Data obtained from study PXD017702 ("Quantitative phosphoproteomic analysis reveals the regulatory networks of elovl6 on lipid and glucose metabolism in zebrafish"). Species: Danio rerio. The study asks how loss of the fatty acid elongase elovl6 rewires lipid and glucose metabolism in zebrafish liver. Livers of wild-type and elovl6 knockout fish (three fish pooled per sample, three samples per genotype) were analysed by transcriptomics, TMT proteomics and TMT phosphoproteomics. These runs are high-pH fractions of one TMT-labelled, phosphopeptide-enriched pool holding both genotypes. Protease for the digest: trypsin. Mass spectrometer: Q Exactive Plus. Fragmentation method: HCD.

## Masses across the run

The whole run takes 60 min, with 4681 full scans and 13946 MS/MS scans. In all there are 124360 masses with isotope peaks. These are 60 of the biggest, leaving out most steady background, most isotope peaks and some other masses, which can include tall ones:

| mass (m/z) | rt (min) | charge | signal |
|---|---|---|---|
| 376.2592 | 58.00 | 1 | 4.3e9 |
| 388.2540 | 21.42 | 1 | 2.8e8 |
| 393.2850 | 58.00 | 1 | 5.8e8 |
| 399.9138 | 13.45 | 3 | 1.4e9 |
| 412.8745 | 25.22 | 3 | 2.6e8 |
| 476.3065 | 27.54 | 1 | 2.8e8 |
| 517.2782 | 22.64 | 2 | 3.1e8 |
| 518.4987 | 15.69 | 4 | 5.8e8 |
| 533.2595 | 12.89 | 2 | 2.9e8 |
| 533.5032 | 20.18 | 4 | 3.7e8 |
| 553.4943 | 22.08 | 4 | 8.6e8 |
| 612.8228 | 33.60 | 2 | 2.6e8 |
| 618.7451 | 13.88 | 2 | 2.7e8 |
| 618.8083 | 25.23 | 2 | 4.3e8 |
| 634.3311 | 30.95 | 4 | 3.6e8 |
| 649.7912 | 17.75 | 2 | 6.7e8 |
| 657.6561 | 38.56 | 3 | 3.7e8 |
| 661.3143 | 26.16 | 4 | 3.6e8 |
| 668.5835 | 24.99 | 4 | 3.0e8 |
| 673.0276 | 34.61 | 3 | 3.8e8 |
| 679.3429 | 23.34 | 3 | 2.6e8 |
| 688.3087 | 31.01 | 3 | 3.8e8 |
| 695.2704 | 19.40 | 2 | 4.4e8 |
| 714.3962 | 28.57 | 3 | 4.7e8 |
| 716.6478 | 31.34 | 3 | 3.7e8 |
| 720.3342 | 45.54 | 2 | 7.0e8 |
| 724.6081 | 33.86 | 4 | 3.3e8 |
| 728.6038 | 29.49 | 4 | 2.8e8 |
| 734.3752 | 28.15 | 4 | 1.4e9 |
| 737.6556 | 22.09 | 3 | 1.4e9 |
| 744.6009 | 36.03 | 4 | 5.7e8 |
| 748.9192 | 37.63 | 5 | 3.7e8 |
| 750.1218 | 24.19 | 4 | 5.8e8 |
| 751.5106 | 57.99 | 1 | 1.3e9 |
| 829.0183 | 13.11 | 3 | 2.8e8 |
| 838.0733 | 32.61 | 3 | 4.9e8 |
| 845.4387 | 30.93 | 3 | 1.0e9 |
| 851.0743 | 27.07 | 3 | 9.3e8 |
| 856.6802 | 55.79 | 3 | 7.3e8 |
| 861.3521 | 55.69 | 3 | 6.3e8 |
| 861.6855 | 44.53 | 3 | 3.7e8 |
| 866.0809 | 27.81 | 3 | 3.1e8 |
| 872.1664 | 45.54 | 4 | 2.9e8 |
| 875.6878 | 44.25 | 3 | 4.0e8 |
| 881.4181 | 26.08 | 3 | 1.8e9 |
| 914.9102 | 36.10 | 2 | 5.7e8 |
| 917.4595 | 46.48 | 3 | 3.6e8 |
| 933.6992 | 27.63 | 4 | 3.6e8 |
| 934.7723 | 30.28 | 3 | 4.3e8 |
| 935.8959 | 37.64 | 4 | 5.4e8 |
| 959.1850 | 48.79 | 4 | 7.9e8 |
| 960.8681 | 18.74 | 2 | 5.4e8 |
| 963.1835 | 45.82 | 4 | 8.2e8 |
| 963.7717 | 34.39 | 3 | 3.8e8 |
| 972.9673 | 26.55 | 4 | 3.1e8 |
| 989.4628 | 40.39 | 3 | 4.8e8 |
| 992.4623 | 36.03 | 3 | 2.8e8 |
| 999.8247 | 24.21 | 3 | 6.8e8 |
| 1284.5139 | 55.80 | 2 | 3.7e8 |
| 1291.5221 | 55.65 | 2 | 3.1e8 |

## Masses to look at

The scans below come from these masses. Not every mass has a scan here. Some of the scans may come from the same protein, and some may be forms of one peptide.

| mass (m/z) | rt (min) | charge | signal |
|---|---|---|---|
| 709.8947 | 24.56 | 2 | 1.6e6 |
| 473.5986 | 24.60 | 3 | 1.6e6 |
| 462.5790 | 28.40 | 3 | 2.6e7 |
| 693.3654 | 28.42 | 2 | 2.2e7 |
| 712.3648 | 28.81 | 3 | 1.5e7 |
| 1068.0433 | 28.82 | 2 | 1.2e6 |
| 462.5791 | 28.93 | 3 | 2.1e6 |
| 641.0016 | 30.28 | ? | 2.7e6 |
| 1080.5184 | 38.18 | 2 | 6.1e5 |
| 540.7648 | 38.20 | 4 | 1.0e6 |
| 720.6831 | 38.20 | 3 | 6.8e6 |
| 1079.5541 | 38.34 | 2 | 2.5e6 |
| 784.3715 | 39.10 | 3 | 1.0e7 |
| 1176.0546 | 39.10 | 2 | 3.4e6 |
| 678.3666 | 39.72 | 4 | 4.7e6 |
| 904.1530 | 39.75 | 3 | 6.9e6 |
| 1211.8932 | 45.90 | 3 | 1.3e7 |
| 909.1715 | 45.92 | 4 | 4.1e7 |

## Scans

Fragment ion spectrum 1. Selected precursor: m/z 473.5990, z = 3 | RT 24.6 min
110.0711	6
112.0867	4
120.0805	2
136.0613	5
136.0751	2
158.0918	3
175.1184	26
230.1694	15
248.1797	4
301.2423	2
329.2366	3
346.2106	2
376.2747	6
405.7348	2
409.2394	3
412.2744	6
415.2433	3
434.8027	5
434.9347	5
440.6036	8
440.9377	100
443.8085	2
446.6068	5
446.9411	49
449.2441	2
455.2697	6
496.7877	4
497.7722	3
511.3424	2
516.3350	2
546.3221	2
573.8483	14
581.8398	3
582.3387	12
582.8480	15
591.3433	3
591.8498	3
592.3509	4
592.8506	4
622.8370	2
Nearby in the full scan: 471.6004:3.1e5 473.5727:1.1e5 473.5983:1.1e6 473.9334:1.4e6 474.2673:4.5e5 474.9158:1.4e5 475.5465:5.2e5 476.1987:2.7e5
Proposed sequence: (tmt)-VT(ph)VK(tmt)YDR, firm, 99%
Assignments:
110.0711	6	unassigned
112.0867	4	immonium R-NH3
120.0805	2	unassigned
136.0613	5	unassigned
136.0751	2	immonium Y
158.0918	3	y1-NH3
175.1184	26	y1
230.1694	15	tag ion
248.1797	4	unassigned
301.2423	2	a1
329.2366	3	b1
346.2106	2	unassigned
376.2747	6	unassigned
405.7348	2	y4++
409.2394	3	unassigned
412.2744	6	b2-H3PO4
415.2433	3	unassigned
434.8027	5	b4-H3PO4++
434.9347	5	unassigned
440.6036	8	unassigned
440.9377	100	prec-H3PO4+++
443.8085	2	unassigned
446.6068	5	unassigned
446.9411	49	unassigned
449.2441	2	unassigned
455.2697	6	y5++
496.7877	4	y6-H3PO4++
497.7722	3	unassigned
511.3424	2	b3-H3PO4
516.3350	2	b5-H3PO4++
546.3221	2	unassigned
573.8483	14	b6-H3PO4++
581.8398	3	unassigned
582.3387	12	unassigned
582.8480	15	unassigned
591.3433	3	unassigned
591.8498	3	unassigned
592.3509	4	unassigned
592.8506	4	unassigned
622.8370	2	b6++

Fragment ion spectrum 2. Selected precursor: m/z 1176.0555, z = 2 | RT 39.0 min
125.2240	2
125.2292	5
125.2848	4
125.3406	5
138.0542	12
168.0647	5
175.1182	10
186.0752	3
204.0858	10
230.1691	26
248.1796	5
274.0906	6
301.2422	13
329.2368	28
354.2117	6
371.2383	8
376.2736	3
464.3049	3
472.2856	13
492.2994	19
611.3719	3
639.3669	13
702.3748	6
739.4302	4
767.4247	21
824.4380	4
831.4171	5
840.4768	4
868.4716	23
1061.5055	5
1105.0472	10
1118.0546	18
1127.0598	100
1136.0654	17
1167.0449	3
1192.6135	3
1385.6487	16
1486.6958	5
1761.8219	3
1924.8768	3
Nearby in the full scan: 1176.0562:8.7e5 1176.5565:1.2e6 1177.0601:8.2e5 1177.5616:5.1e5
Proposed sequence: (tmt)-VYFQTPTGS(ph)TEETETPVR, fair, 75% or (tmt)-VYFQTPT(ph)GSTEETETPVR, speculative, 20%
The fragments leave the site open.
Assignments (first sequence):
125.2240	2	unassigned
125.2292	5	unassigned
125.2848	4	unassigned
125.3406	5	unassigned
138.0542	12	unassigned
168.0647	5	unassigned
175.1182	10	y1
186.0752	3	unassigned
204.0858	10	unassigned
230.1691	26	tag ion
248.1796	5	unassigned
274.0906	6	unassigned
301.2422	13	a1
329.2368	28	b1
354.2117	6	y3-NH3
371.2383	8	y3
376.2736	3	unassigned
464.3049	3	a2
472.2856	13	y4
492.2994	19	b2
611.3719	3	a3
639.3669	13	b3
702.3748	6	y6
739.4302	4	a4
767.4247	21	b4
824.4380	4	unassigned
831.4171	5	y7
840.4768	4	a5
868.4716	23	b5
1061.5055	5	y9
1105.0472	10	unassigned
1118.0546	18	unassigned
1127.0598	100	prec-H3PO4++
1136.0654	17	unassigned
1167.0449	3	prec-H2O++
1192.6135	3	b9-H3PO4
1385.6487	16	y13-H3PO4
1486.6958	5	y14-H3PO4
1761.8219	3	y16-H3PO4
1924.8768	3	y17-H3PO4

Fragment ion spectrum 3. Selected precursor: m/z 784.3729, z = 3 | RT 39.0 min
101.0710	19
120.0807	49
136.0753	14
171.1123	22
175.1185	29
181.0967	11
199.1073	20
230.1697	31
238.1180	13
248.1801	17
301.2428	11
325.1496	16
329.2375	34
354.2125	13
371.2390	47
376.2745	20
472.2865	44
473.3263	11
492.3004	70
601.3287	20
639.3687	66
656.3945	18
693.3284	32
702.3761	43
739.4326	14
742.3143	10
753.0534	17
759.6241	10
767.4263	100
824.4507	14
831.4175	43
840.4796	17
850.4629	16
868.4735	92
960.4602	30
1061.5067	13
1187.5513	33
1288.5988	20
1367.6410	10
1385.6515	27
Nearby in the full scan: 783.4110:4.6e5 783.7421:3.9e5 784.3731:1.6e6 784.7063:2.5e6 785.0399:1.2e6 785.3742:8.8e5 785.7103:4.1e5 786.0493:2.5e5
Proposed sequence: (tmt)-VYFQTPTGS(ph)TEETETPVR, good, 90%
Assignments:
101.0710	19	immonium Q
120.0807	49	immonium F
136.0753	14	immonium Y
171.1123	22	internal-TP-CO
175.1185	29	y1
181.0967	11	internal-TP-H2O
199.1073	20	internal-TP
230.1697	31	tag ion
238.1180	13	unassigned
248.1801	17	unassigned
301.2428	11	a1
325.1496	16	unassigned
329.2375	34	b1
354.2125	13	y3-NH3
371.2390	47	y3
376.2745	20	unassigned
472.2865	44	y4
473.3263	11	unassigned
492.3004	70	b2
601.3287	20	y5
639.3687	66	b3
656.3945	18	unassigned
693.3284	32	y13-H3PO4++
702.3761	43	y6
739.4326	14	a4
742.3143	10	y13++
753.0534	17	unassigned
759.6241	10	unassigned
767.4263	100	b4
824.4507	14	unassigned
831.4175	43	y7
840.4796	17	a5
850.4629	16	b5-H2O
868.4735	92	b5
960.4602	30	y8
1061.5067	13	y9
1187.5513	33	y11-H3PO4
1288.5988	20	y12-H3PO4
1367.6410	10	unassigned
1385.6515	27	y13-H3PO4

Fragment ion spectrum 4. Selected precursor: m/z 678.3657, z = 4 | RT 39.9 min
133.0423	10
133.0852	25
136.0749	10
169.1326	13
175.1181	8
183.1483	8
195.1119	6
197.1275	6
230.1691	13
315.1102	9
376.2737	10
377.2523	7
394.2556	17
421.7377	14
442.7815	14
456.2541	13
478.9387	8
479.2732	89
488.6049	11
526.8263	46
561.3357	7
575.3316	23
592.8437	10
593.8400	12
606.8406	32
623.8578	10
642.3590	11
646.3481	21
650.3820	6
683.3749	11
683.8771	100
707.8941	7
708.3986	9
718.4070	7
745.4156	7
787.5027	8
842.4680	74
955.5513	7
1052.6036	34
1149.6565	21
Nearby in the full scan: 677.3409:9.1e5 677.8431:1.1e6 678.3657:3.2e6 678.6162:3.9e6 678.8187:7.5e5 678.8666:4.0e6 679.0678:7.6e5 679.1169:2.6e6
Proposed sequence: (tmt)-AK(tmt)EPPAC(cam)AT(ph)PPPLPVTELQR, firm, 99%
Assignments:
133.0423	10	immonium C(cam)
133.0852	25	unassigned
136.0749	10	unassigned
169.1326	13	internal-PV-CO
175.1181	8	y1
183.1483	8	unassigned
195.1119	6	internal-PP
197.1275	6	internal-PV
230.1691	13	tag ion
315.1102	9	unassigned
376.2737	10	unassigned
377.2523	7	unassigned
394.2556	17	b3++
421.7377	14	y7++
442.7815	14	b4++
456.2541	13	unassigned
478.9387	8	unassigned
479.2732	89	unassigned
488.6049	11	unassigned
526.8263	46	b6++
561.3357	7	unassigned
575.3316	23	y10++
592.8437	10	unassigned
593.8400	12	unassigned
606.8406	32	b7++
623.8578	10	y11++
642.3590	11	b8++
646.3481	21	y5
650.3820	6	unassigned
683.3749	11	unassigned
683.8771	100	b9-H3PO4++
707.8941	7	unassigned
708.3986	9	unassigned
718.4070	7	unassigned
745.4156	7	y6
787.5027	8	b3
842.4680	74	y7
955.5513	7	y8
1052.6036	34	y9
1149.6565	21	y10

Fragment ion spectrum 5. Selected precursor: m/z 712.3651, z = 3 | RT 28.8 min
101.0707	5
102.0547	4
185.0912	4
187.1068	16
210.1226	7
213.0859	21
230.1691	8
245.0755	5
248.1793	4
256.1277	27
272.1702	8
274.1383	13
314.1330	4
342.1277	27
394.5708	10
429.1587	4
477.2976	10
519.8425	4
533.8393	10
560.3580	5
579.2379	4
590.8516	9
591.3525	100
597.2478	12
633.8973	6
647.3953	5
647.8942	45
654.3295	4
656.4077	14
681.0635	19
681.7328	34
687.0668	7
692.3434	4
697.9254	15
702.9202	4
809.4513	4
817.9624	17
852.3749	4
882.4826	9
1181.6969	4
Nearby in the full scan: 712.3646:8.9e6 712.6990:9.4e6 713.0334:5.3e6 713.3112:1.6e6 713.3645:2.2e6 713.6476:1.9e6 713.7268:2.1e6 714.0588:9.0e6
Proposed sequence: (tmt)-K(tmt)HTQLDIQPDESS(ph)V, good, 85% or (tmt)-K(tmt)HTQLDIQPDES(ph)SV, speculative, 15%
The fragments leave the site open.
Assignments (first sequence):
101.0707	5	immonium Q
102.0547	4	immonium E
185.0912	4	internal-PD-CO
187.1068	16	y2-H3PO4
210.1226	7	unassigned
213.0859	21	internal-PD
230.1691	8	tag ion
245.0755	5	internal-DE
248.1793	4	unassigned
256.1277	27	unassigned
272.1702	8	unassigned
274.1383	13	y3-H3PO4
314.1330	4	unassigned
342.1277	27	internal-PDE
394.5708	10	unassigned
429.1587	4	internal-PDES
477.2976	10	b4++
519.8425	4	unassigned
533.8393	10	b5++
560.3580	5	unassigned
579.2379	4	unassigned
590.8516	9	unassigned
591.3525	100	b6++
597.2478	12	unassigned
633.8973	6	unassigned
647.3953	5	unassigned
647.8942	45	b7++
654.3295	4	unassigned
656.4077	14	unassigned
681.0635	19	unassigned
681.7328	34	unassigned
687.0668	7	unassigned
692.3434	4	unassigned
697.9254	15	unassigned
702.9202	4	b8-H2O++
809.4513	4	b10-NH3++
817.9624	17	b10++
852.3749	4	unassigned
882.4826	9	b11++
1181.6969	4	b6

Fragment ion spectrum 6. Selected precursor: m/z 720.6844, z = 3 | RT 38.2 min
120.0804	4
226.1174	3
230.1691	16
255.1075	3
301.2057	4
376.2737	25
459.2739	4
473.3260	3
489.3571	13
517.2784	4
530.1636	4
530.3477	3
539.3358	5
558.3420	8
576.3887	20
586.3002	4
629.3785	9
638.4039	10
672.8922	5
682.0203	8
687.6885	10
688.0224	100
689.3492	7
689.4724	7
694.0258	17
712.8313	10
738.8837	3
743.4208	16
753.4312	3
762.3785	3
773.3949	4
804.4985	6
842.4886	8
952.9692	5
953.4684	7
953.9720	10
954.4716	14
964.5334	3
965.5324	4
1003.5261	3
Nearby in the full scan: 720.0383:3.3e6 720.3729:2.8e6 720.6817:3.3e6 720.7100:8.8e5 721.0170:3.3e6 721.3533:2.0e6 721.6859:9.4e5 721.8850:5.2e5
Proposed sequence: (tmt)-ATDS(ph)FSGRFEDVYK(tmt), good, 90% or (tmt)-ATDSFS(ph)GRFEDVYK(tmt), speculative, 10%
The fragments leave the site open.
Assignments (first sequence):
120.0804	4	immonium F
226.1174	3	unassigned
230.1691	16	tag ion
255.1075	3	unassigned
301.2057	4	b1
376.2737	25	y1
459.2739	4	unassigned
473.3260	3	unassigned
489.3571	13	unassigned
517.2784	4	b3
530.1636	4	unassigned
530.3477	3	unassigned
539.3358	5	y2
558.3420	8	unassigned
576.3887	20	unassigned
586.3002	4	b4-H3PO4
629.3785	9	unassigned
638.4039	10	y3
672.8922	5	unassigned
682.0203	8	unassigned
687.6885	10	unassigned
688.0224	100	prec-H3PO4+++
689.3492	7	unassigned
689.4724	7	unassigned
694.0258	17	unassigned
712.8313	10	b11-H3PO4++
738.8837	3	y10++
743.4208	16	unassigned
753.4312	3	y4
762.3785	3	unassigned
773.3949	4	y11-H3PO4++
804.4985	6	unassigned
842.4886	8	unassigned
952.9692	5	unassigned
953.4684	7	unassigned
953.9720	10	unassigned
954.4716	14	unassigned
964.5334	3	unassigned
965.5324	4	unassigned
1003.5261	3	unassigned

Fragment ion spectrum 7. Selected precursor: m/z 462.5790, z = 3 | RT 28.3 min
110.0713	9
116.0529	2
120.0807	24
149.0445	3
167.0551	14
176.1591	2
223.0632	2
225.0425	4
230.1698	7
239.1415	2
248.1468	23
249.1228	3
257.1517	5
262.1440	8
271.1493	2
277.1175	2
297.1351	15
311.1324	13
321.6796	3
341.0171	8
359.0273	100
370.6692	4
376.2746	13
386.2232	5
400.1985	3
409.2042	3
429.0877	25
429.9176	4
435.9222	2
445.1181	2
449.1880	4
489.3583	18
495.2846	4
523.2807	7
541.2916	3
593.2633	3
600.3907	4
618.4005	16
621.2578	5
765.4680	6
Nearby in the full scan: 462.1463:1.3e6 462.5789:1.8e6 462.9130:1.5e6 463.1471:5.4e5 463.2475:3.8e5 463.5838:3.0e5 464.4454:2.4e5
Proposed sequence: (tmt)-S(ph)SHFELK(tmt), good, 85% or (tmt)-SS(ph)HFELK(tmt), speculative, 15%
The fragments leave the site open.
Assignments (first sequence):
110.0713	9	immonium H
116.0529	2	unassigned
120.0807	24	immonium F
149.0445	3	unassigned
167.0551	14	unassigned
176.1591	2	unassigned
223.0632	2	unassigned
225.0425	4	unassigned
230.1698	7	tag ion
239.1415	2	unassigned
248.1468	23	unassigned
249.1228	3	unassigned
257.1517	5	unassigned
262.1440	8	b3-H3PO4++
271.1493	2	unassigned
277.1175	2	unassigned
297.1351	15	unassigned
311.1324	13	b3++
321.6796	3	unassigned
341.0171	8	unassigned
359.0273	100	unassigned
370.6692	4	unassigned
376.2746	13	y1
386.2232	5	b2-H3PO4
400.1985	3	b5-H3PO4++
409.2042	3	unassigned
429.0877	25	unassigned
429.9176	4	prec-H3PO4+++
435.9222	2	unassigned
445.1181	2	unassigned
449.1880	4	b5++
489.3583	18	y2
495.2846	4	y6++
523.2807	7	b3-H3PO4
541.2916	3	unassigned
593.2633	3	a3
600.3907	4	y3-H2O
618.4005	16	y3
621.2578	5	b3
765.4680	6	y4

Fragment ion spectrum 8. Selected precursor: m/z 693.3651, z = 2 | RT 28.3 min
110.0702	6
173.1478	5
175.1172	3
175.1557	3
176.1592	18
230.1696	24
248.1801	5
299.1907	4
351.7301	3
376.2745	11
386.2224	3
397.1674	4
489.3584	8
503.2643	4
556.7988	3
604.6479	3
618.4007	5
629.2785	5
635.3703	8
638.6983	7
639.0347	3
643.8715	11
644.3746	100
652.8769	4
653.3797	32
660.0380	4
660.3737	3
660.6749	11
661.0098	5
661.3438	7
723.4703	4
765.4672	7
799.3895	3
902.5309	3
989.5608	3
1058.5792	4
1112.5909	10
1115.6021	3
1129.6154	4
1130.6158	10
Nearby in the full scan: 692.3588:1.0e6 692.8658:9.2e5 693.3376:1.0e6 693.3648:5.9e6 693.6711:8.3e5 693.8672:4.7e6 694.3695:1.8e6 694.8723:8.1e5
The same neutral mass as scan 7, at another charge and at about the same time. Shared peaks include that scan's y1, y2, y3 and y4.
Proposed sequence: (tmt)-S(ph)SHFELK(tmt), firm, 99%
Assignments:
110.0702	6	immonium H
173.1478	5	unassigned
175.1172	3	unassigned
175.1557	3	unassigned
176.1592	18	unassigned
230.1696	24	tag ion
248.1801	5	unassigned
299.1907	4	unassigned
351.7301	3	unassigned
376.2745	11	y1
386.2224	3	b2-H3PO4
397.1674	4	b1
489.3584	8	y2
503.2643	4	unassigned
556.7988	3	unassigned
604.6479	3	unassigned
618.4007	5	y3
629.2785	5	unassigned
635.3703	8	unassigned
638.6983	7	unassigned
639.0347	3	unassigned
643.8715	11	unassigned
644.3746	100	prec-H3PO4++
652.8769	4	unassigned
653.3797	32	unassigned
660.0380	4	unassigned
660.3737	3	unassigned
660.6749	11	unassigned
661.0098	5	unassigned
661.3438	7	unassigned
723.4703	4	unassigned
765.4672	7	y4
799.3895	3	b5-H3PO4
902.5309	3	y5
989.5608	3	y6
1058.5792	4	unassigned
1112.5909	10	unassigned
1115.6021	3	unassigned
1129.6154	4	unassigned
1130.6158	10	unassigned

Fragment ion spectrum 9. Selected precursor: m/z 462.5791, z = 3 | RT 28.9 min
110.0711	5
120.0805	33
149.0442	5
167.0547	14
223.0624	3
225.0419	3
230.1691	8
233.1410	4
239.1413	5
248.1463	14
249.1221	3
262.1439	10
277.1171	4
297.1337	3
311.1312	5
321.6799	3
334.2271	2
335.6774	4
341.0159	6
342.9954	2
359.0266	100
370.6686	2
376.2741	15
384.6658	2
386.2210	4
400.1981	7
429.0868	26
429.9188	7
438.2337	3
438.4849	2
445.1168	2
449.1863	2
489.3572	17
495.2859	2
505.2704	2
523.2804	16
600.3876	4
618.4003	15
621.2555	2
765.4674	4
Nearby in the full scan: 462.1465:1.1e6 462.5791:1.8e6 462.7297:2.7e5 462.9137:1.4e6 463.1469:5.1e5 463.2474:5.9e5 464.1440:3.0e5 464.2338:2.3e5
Same neutral mass as scan 8, at another charge. Recurring here: that scan's y1, y2, y3 and y4.
Proposed sequence: (tmt)-S(ph)SHFELK(tmt), fair, 70% or (tmt)-SS(ph)HFELK(tmt), speculative, 30%
The fragments leave the site open.
Assignments (first sequence):
110.0711	5	immonium H
120.0805	33	immonium F
149.0442	5	unassigned
167.0547	14	unassigned
223.0624	3	unassigned
225.0419	3	unassigned
230.1691	8	tag ion
233.1410	4	unassigned
239.1413	5	unassigned
248.1463	14	unassigned
249.1221	3	internal-FE-CO
262.1439	10	b3-H3PO4++
277.1171	4	internal-FE
297.1337	3	unassigned
311.1312	5	b3++
321.6799	3	unassigned
334.2271	2	unassigned
335.6774	4	b4-H3PO4++
341.0159	6	unassigned
342.9954	2	unassigned
359.0266	100	unassigned
370.6686	2	unassigned
376.2741	15	y1
384.6658	2	b4++
386.2210	4	b2-H3PO4
400.1981	7	b5-H3PO4++
429.0868	26	unassigned
429.9188	7	prec-H3PO4+++
438.2337	3	unassigned
438.4849	2	unassigned
445.1168	2	unassigned
449.1863	2	b5++
489.3572	17	y2
495.2859	2	y6++
505.2704	2	unassigned
523.2804	16	b3-H3PO4
600.3876	4	y3-H2O
618.4003	15	y3
621.2555	2	b3
765.4674	4	y4

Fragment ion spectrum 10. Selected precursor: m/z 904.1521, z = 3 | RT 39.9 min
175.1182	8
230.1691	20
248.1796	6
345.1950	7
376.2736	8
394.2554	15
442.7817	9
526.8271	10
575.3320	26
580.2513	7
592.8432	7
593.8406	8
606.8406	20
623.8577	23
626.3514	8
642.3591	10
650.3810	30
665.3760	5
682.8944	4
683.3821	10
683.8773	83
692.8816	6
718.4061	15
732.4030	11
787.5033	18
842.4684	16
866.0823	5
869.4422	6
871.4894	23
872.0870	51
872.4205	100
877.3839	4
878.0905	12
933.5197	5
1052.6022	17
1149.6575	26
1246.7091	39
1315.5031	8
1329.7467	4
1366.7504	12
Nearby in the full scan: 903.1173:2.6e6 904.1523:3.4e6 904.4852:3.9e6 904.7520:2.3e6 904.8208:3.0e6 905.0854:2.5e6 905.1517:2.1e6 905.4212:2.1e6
The same neutral mass as scan 4, in a different charge state and at about the same time. Shared peaks include scan 4's b7++, b8++, y1, y7, y9, y10, y10++ and y11++.
Proposed sequence: (tmt)-AK(tmt)EPPAC(cam)AT(ph)PPPLPVTELQR, firm, 99%
Assignments:
175.1182	8	y1
230.1691	20	tag ion
248.1796	6	unassigned
345.1950	7	unassigned
376.2736	8	unassigned
394.2554	15	b3++
442.7817	9	b4++
526.8271	10	b6++
575.3320	26	y10++
580.2513	7	unassigned
592.8432	7	unassigned
593.8406	8	unassigned
606.8406	20	b7++
623.8577	23	y11++
626.3514	8	unassigned
642.3591	10	b8++
650.3810	30	unassigned
665.3760	5	y12-H3PO4++
682.8944	4	unassigned
683.3821	10	unassigned
683.8773	83	b9-H3PO4++
692.8816	6	unassigned
718.4061	15	unassigned
732.4030	11	b10-H3PO4++
787.5033	18	b3
842.4684	16	y7
866.0823	5	unassigned
869.4422	6	b12-H2O++
871.4894	23	prec-H3PO4+++
872.0870	51	unassigned
872.4205	100	unassigned
877.3839	4	unassigned
878.0905	12	unassigned
933.5197	5	unassigned
1052.6022	17	y9
1149.6575	26	y10
1246.7091	39	y11
1315.5031	8	unassigned
1329.7467	4	y12-H3PO4
1366.7504	12	b9-H3PO4

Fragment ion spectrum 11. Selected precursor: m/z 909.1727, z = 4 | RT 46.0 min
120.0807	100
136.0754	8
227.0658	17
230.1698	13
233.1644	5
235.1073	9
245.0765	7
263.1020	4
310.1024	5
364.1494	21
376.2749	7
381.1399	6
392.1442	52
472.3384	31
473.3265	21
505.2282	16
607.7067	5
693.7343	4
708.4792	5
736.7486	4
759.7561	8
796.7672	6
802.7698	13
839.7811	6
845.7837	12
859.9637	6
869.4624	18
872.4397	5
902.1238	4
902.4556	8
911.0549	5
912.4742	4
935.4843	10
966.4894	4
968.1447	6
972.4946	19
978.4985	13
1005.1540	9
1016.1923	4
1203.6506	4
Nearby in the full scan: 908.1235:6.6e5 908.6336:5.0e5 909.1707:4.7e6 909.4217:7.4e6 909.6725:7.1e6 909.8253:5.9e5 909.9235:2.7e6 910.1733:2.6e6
Proposed sequence: (ac)-SDFIES(ph)EAEES(ph)EEEFEEK(tmt)DLK(tmt)PK(tmt), firm, 99%
Assignments:
120.0807	100	immonium F
136.0754	8	unassigned
227.0658	17	b2-H2O
230.1698	13	tag ion
233.1644	5	unassigned
235.1073	9	internal-DF-CO
245.0765	7	b2
263.1020	4	internal-DF
310.1024	5	unassigned
364.1494	21	a3
376.2749	7	y1
381.1399	6	unassigned
392.1442	52	b3
472.3384	31	y4++
473.3265	21	y2
505.2282	16	b4
607.7067	5	y9+++
693.7343	4	y11+++
708.4792	5	y6++
736.7486	4	y12+++
759.7561	8	unassigned
796.7672	6	unassigned
802.7698	13	unassigned
839.7811	6	unassigned
845.7837	12	unassigned
859.9637	6	unassigned
869.4624	18	unassigned
872.4397	5	unassigned
902.1238	4	y16+++
902.4556	8	y16+++ iso1
911.0549	5	y9++
912.4742	4	unassigned
935.4843	10	unassigned
966.4894	4	unassigned
968.1447	6	unassigned
972.4946	19	unassigned
978.4985	13	unassigned
1005.1540	9	unassigned
1016.1923	4	unassigned
1203.6506	4	y14-H3PO4++

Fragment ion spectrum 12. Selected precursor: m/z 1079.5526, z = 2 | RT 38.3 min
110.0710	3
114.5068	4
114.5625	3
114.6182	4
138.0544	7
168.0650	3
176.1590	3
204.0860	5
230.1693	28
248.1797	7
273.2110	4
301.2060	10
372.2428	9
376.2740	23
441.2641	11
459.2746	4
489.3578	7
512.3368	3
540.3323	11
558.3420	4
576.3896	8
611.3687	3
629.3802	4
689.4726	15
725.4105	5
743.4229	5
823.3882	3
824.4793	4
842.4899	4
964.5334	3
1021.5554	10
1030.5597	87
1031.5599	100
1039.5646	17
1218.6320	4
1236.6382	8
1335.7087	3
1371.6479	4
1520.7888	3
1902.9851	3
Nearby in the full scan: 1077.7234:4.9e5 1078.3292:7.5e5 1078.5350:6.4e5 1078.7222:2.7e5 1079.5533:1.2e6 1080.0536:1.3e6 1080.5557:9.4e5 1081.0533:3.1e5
Proposed sequence: (tmt)-AAS(ph)VANVGSQC(cam)DLSLK(tmt), fair, 80% or (tmt)-AASVANVGS(ph)QC(cam)DLSLK(tmt), speculative, 20%
The fragments leave the site open.
Assignments (first sequence):
110.0710	3	unassigned
114.5068	4	unassigned
114.5625	3	unassigned
114.6182	4	unassigned
138.0544	7	unassigned
168.0650	3	unassigned
176.1590	3	unassigned
204.0860	5	unassigned
230.1693	28	tag ion
248.1797	7	unassigned
273.2110	4	a1
301.2060	10	b1
372.2428	9	b2
376.2740	23	y1
441.2641	11	b3-H3PO4
459.2746	4	unassigned
489.3578	7	y2
512.3368	3	unassigned
540.3323	11	b4-H3PO4
558.3420	4	unassigned
576.3896	8	y3
611.3687	3	b5-H3PO4
629.3802	4	unassigned
689.4726	15	y4
725.4105	5	b6-H3PO4
743.4229	5	unassigned
823.3882	3	b6
824.4793	4	b7-H3PO4
842.4899	4	unassigned
964.5334	3	y6
1021.5554	10	unassigned
1030.5597	87	prec-H3PO4++
1031.5599	100	unassigned
1039.5646	17	unassigned
1218.6320	4	y9-H2O
1236.6382	8	y9
1335.7087	3	y10
1371.6479	4	b12-H3PO4
1520.7888	3	y12
1902.9851	3	unassigned

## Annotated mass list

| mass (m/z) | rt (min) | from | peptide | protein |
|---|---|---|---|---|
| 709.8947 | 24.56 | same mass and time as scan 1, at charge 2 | (tmt)-VT(ph)VK(tmt)YDR | ppp1r14bb |
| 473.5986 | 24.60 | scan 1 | (tmt)-VT(ph)VK(tmt)YDR | ppp1r14bb |
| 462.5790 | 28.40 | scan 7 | (tmt)-S(ph)SHFELK(tmt) (site uncertain) | sema4gb |
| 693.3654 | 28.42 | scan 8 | (tmt)-S(ph)SHFELK(tmt) | sema4gb |
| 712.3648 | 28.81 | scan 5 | (tmt)-K(tmt)HTQLDIQPDESS(ph)V (site uncertain) | sema4gb |
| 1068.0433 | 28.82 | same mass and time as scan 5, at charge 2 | (tmt)-K(tmt)HTQLDIQPDESS(ph)V (site uncertain) | sema4gb |
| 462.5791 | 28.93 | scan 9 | (tmt)-S(ph)SHFELK(tmt) (site uncertain) | sema4gb |
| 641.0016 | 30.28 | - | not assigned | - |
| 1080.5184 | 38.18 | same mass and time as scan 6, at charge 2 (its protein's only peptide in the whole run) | (tmt)-ATDS(ph)FSGRFEDVYK(tmt) (site uncertain) | mknk2b (rests on one peptide) |
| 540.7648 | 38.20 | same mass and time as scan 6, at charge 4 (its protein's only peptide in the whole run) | (tmt)-ATDS(ph)FSGRFEDVYK(tmt) (site uncertain) | mknk2b (rests on one peptide) |
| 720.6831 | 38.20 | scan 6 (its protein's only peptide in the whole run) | (tmt)-ATDS(ph)FSGRFEDVYK(tmt) (site uncertain) | mknk2b (rests on one peptide) |
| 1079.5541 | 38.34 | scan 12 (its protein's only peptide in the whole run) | (tmt)-AAS(ph)VANVGSQC(cam)DLSLK(tmt) (site uncertain) | flna (rests on one peptide) |
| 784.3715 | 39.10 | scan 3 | (tmt)-VYFQTPTGS(ph)TEETETPVR | ppp1r14bb |
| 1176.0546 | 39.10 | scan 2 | (tmt)-VYFQTPTGS(ph)TEETETPVR (site uncertain) | ppp1r14bb |
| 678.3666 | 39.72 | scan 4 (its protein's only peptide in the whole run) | (tmt)-AK(tmt)EPPAC(cam)AT(ph)PPPLPVTELQR | nufip2 (rests on one peptide) |
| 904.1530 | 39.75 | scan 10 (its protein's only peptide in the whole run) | (tmt)-AK(tmt)EPPAC(cam)AT(ph)PPPLPVTELQR | nufip2 (rests on one peptide) |
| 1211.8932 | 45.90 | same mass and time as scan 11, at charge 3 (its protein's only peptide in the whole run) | (ac)-SDFIES(ph)EAEES(ph)EEEFEEK(tmt)DLK(tmt)PK(tmt) | supt6h (rests on one peptide) |
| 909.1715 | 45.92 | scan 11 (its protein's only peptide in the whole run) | (ac)-SDFIES(ph)EAEES(ph)EEEFEEK(tmt)DLK(tmt)PK(tmt) | supt6h (rests on one peptide) |

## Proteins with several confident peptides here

- Scans 1, 2 and 3: 2 peptides of Protein phosphatase 1, regulatory (Inhibitor) subunit 14Bb isoform X1 (ppp1r14bb, A0AC58FXC0). These scans cover residues 15-32 and 37-43 of its 128 residues.
- Scans 5, 7, 8 and 9: 2 peptides of Semaphorin-4G (sema4gb, A0A8M1RFA4). These scans cover residues 756-762 and 868-881 of its 881 residues.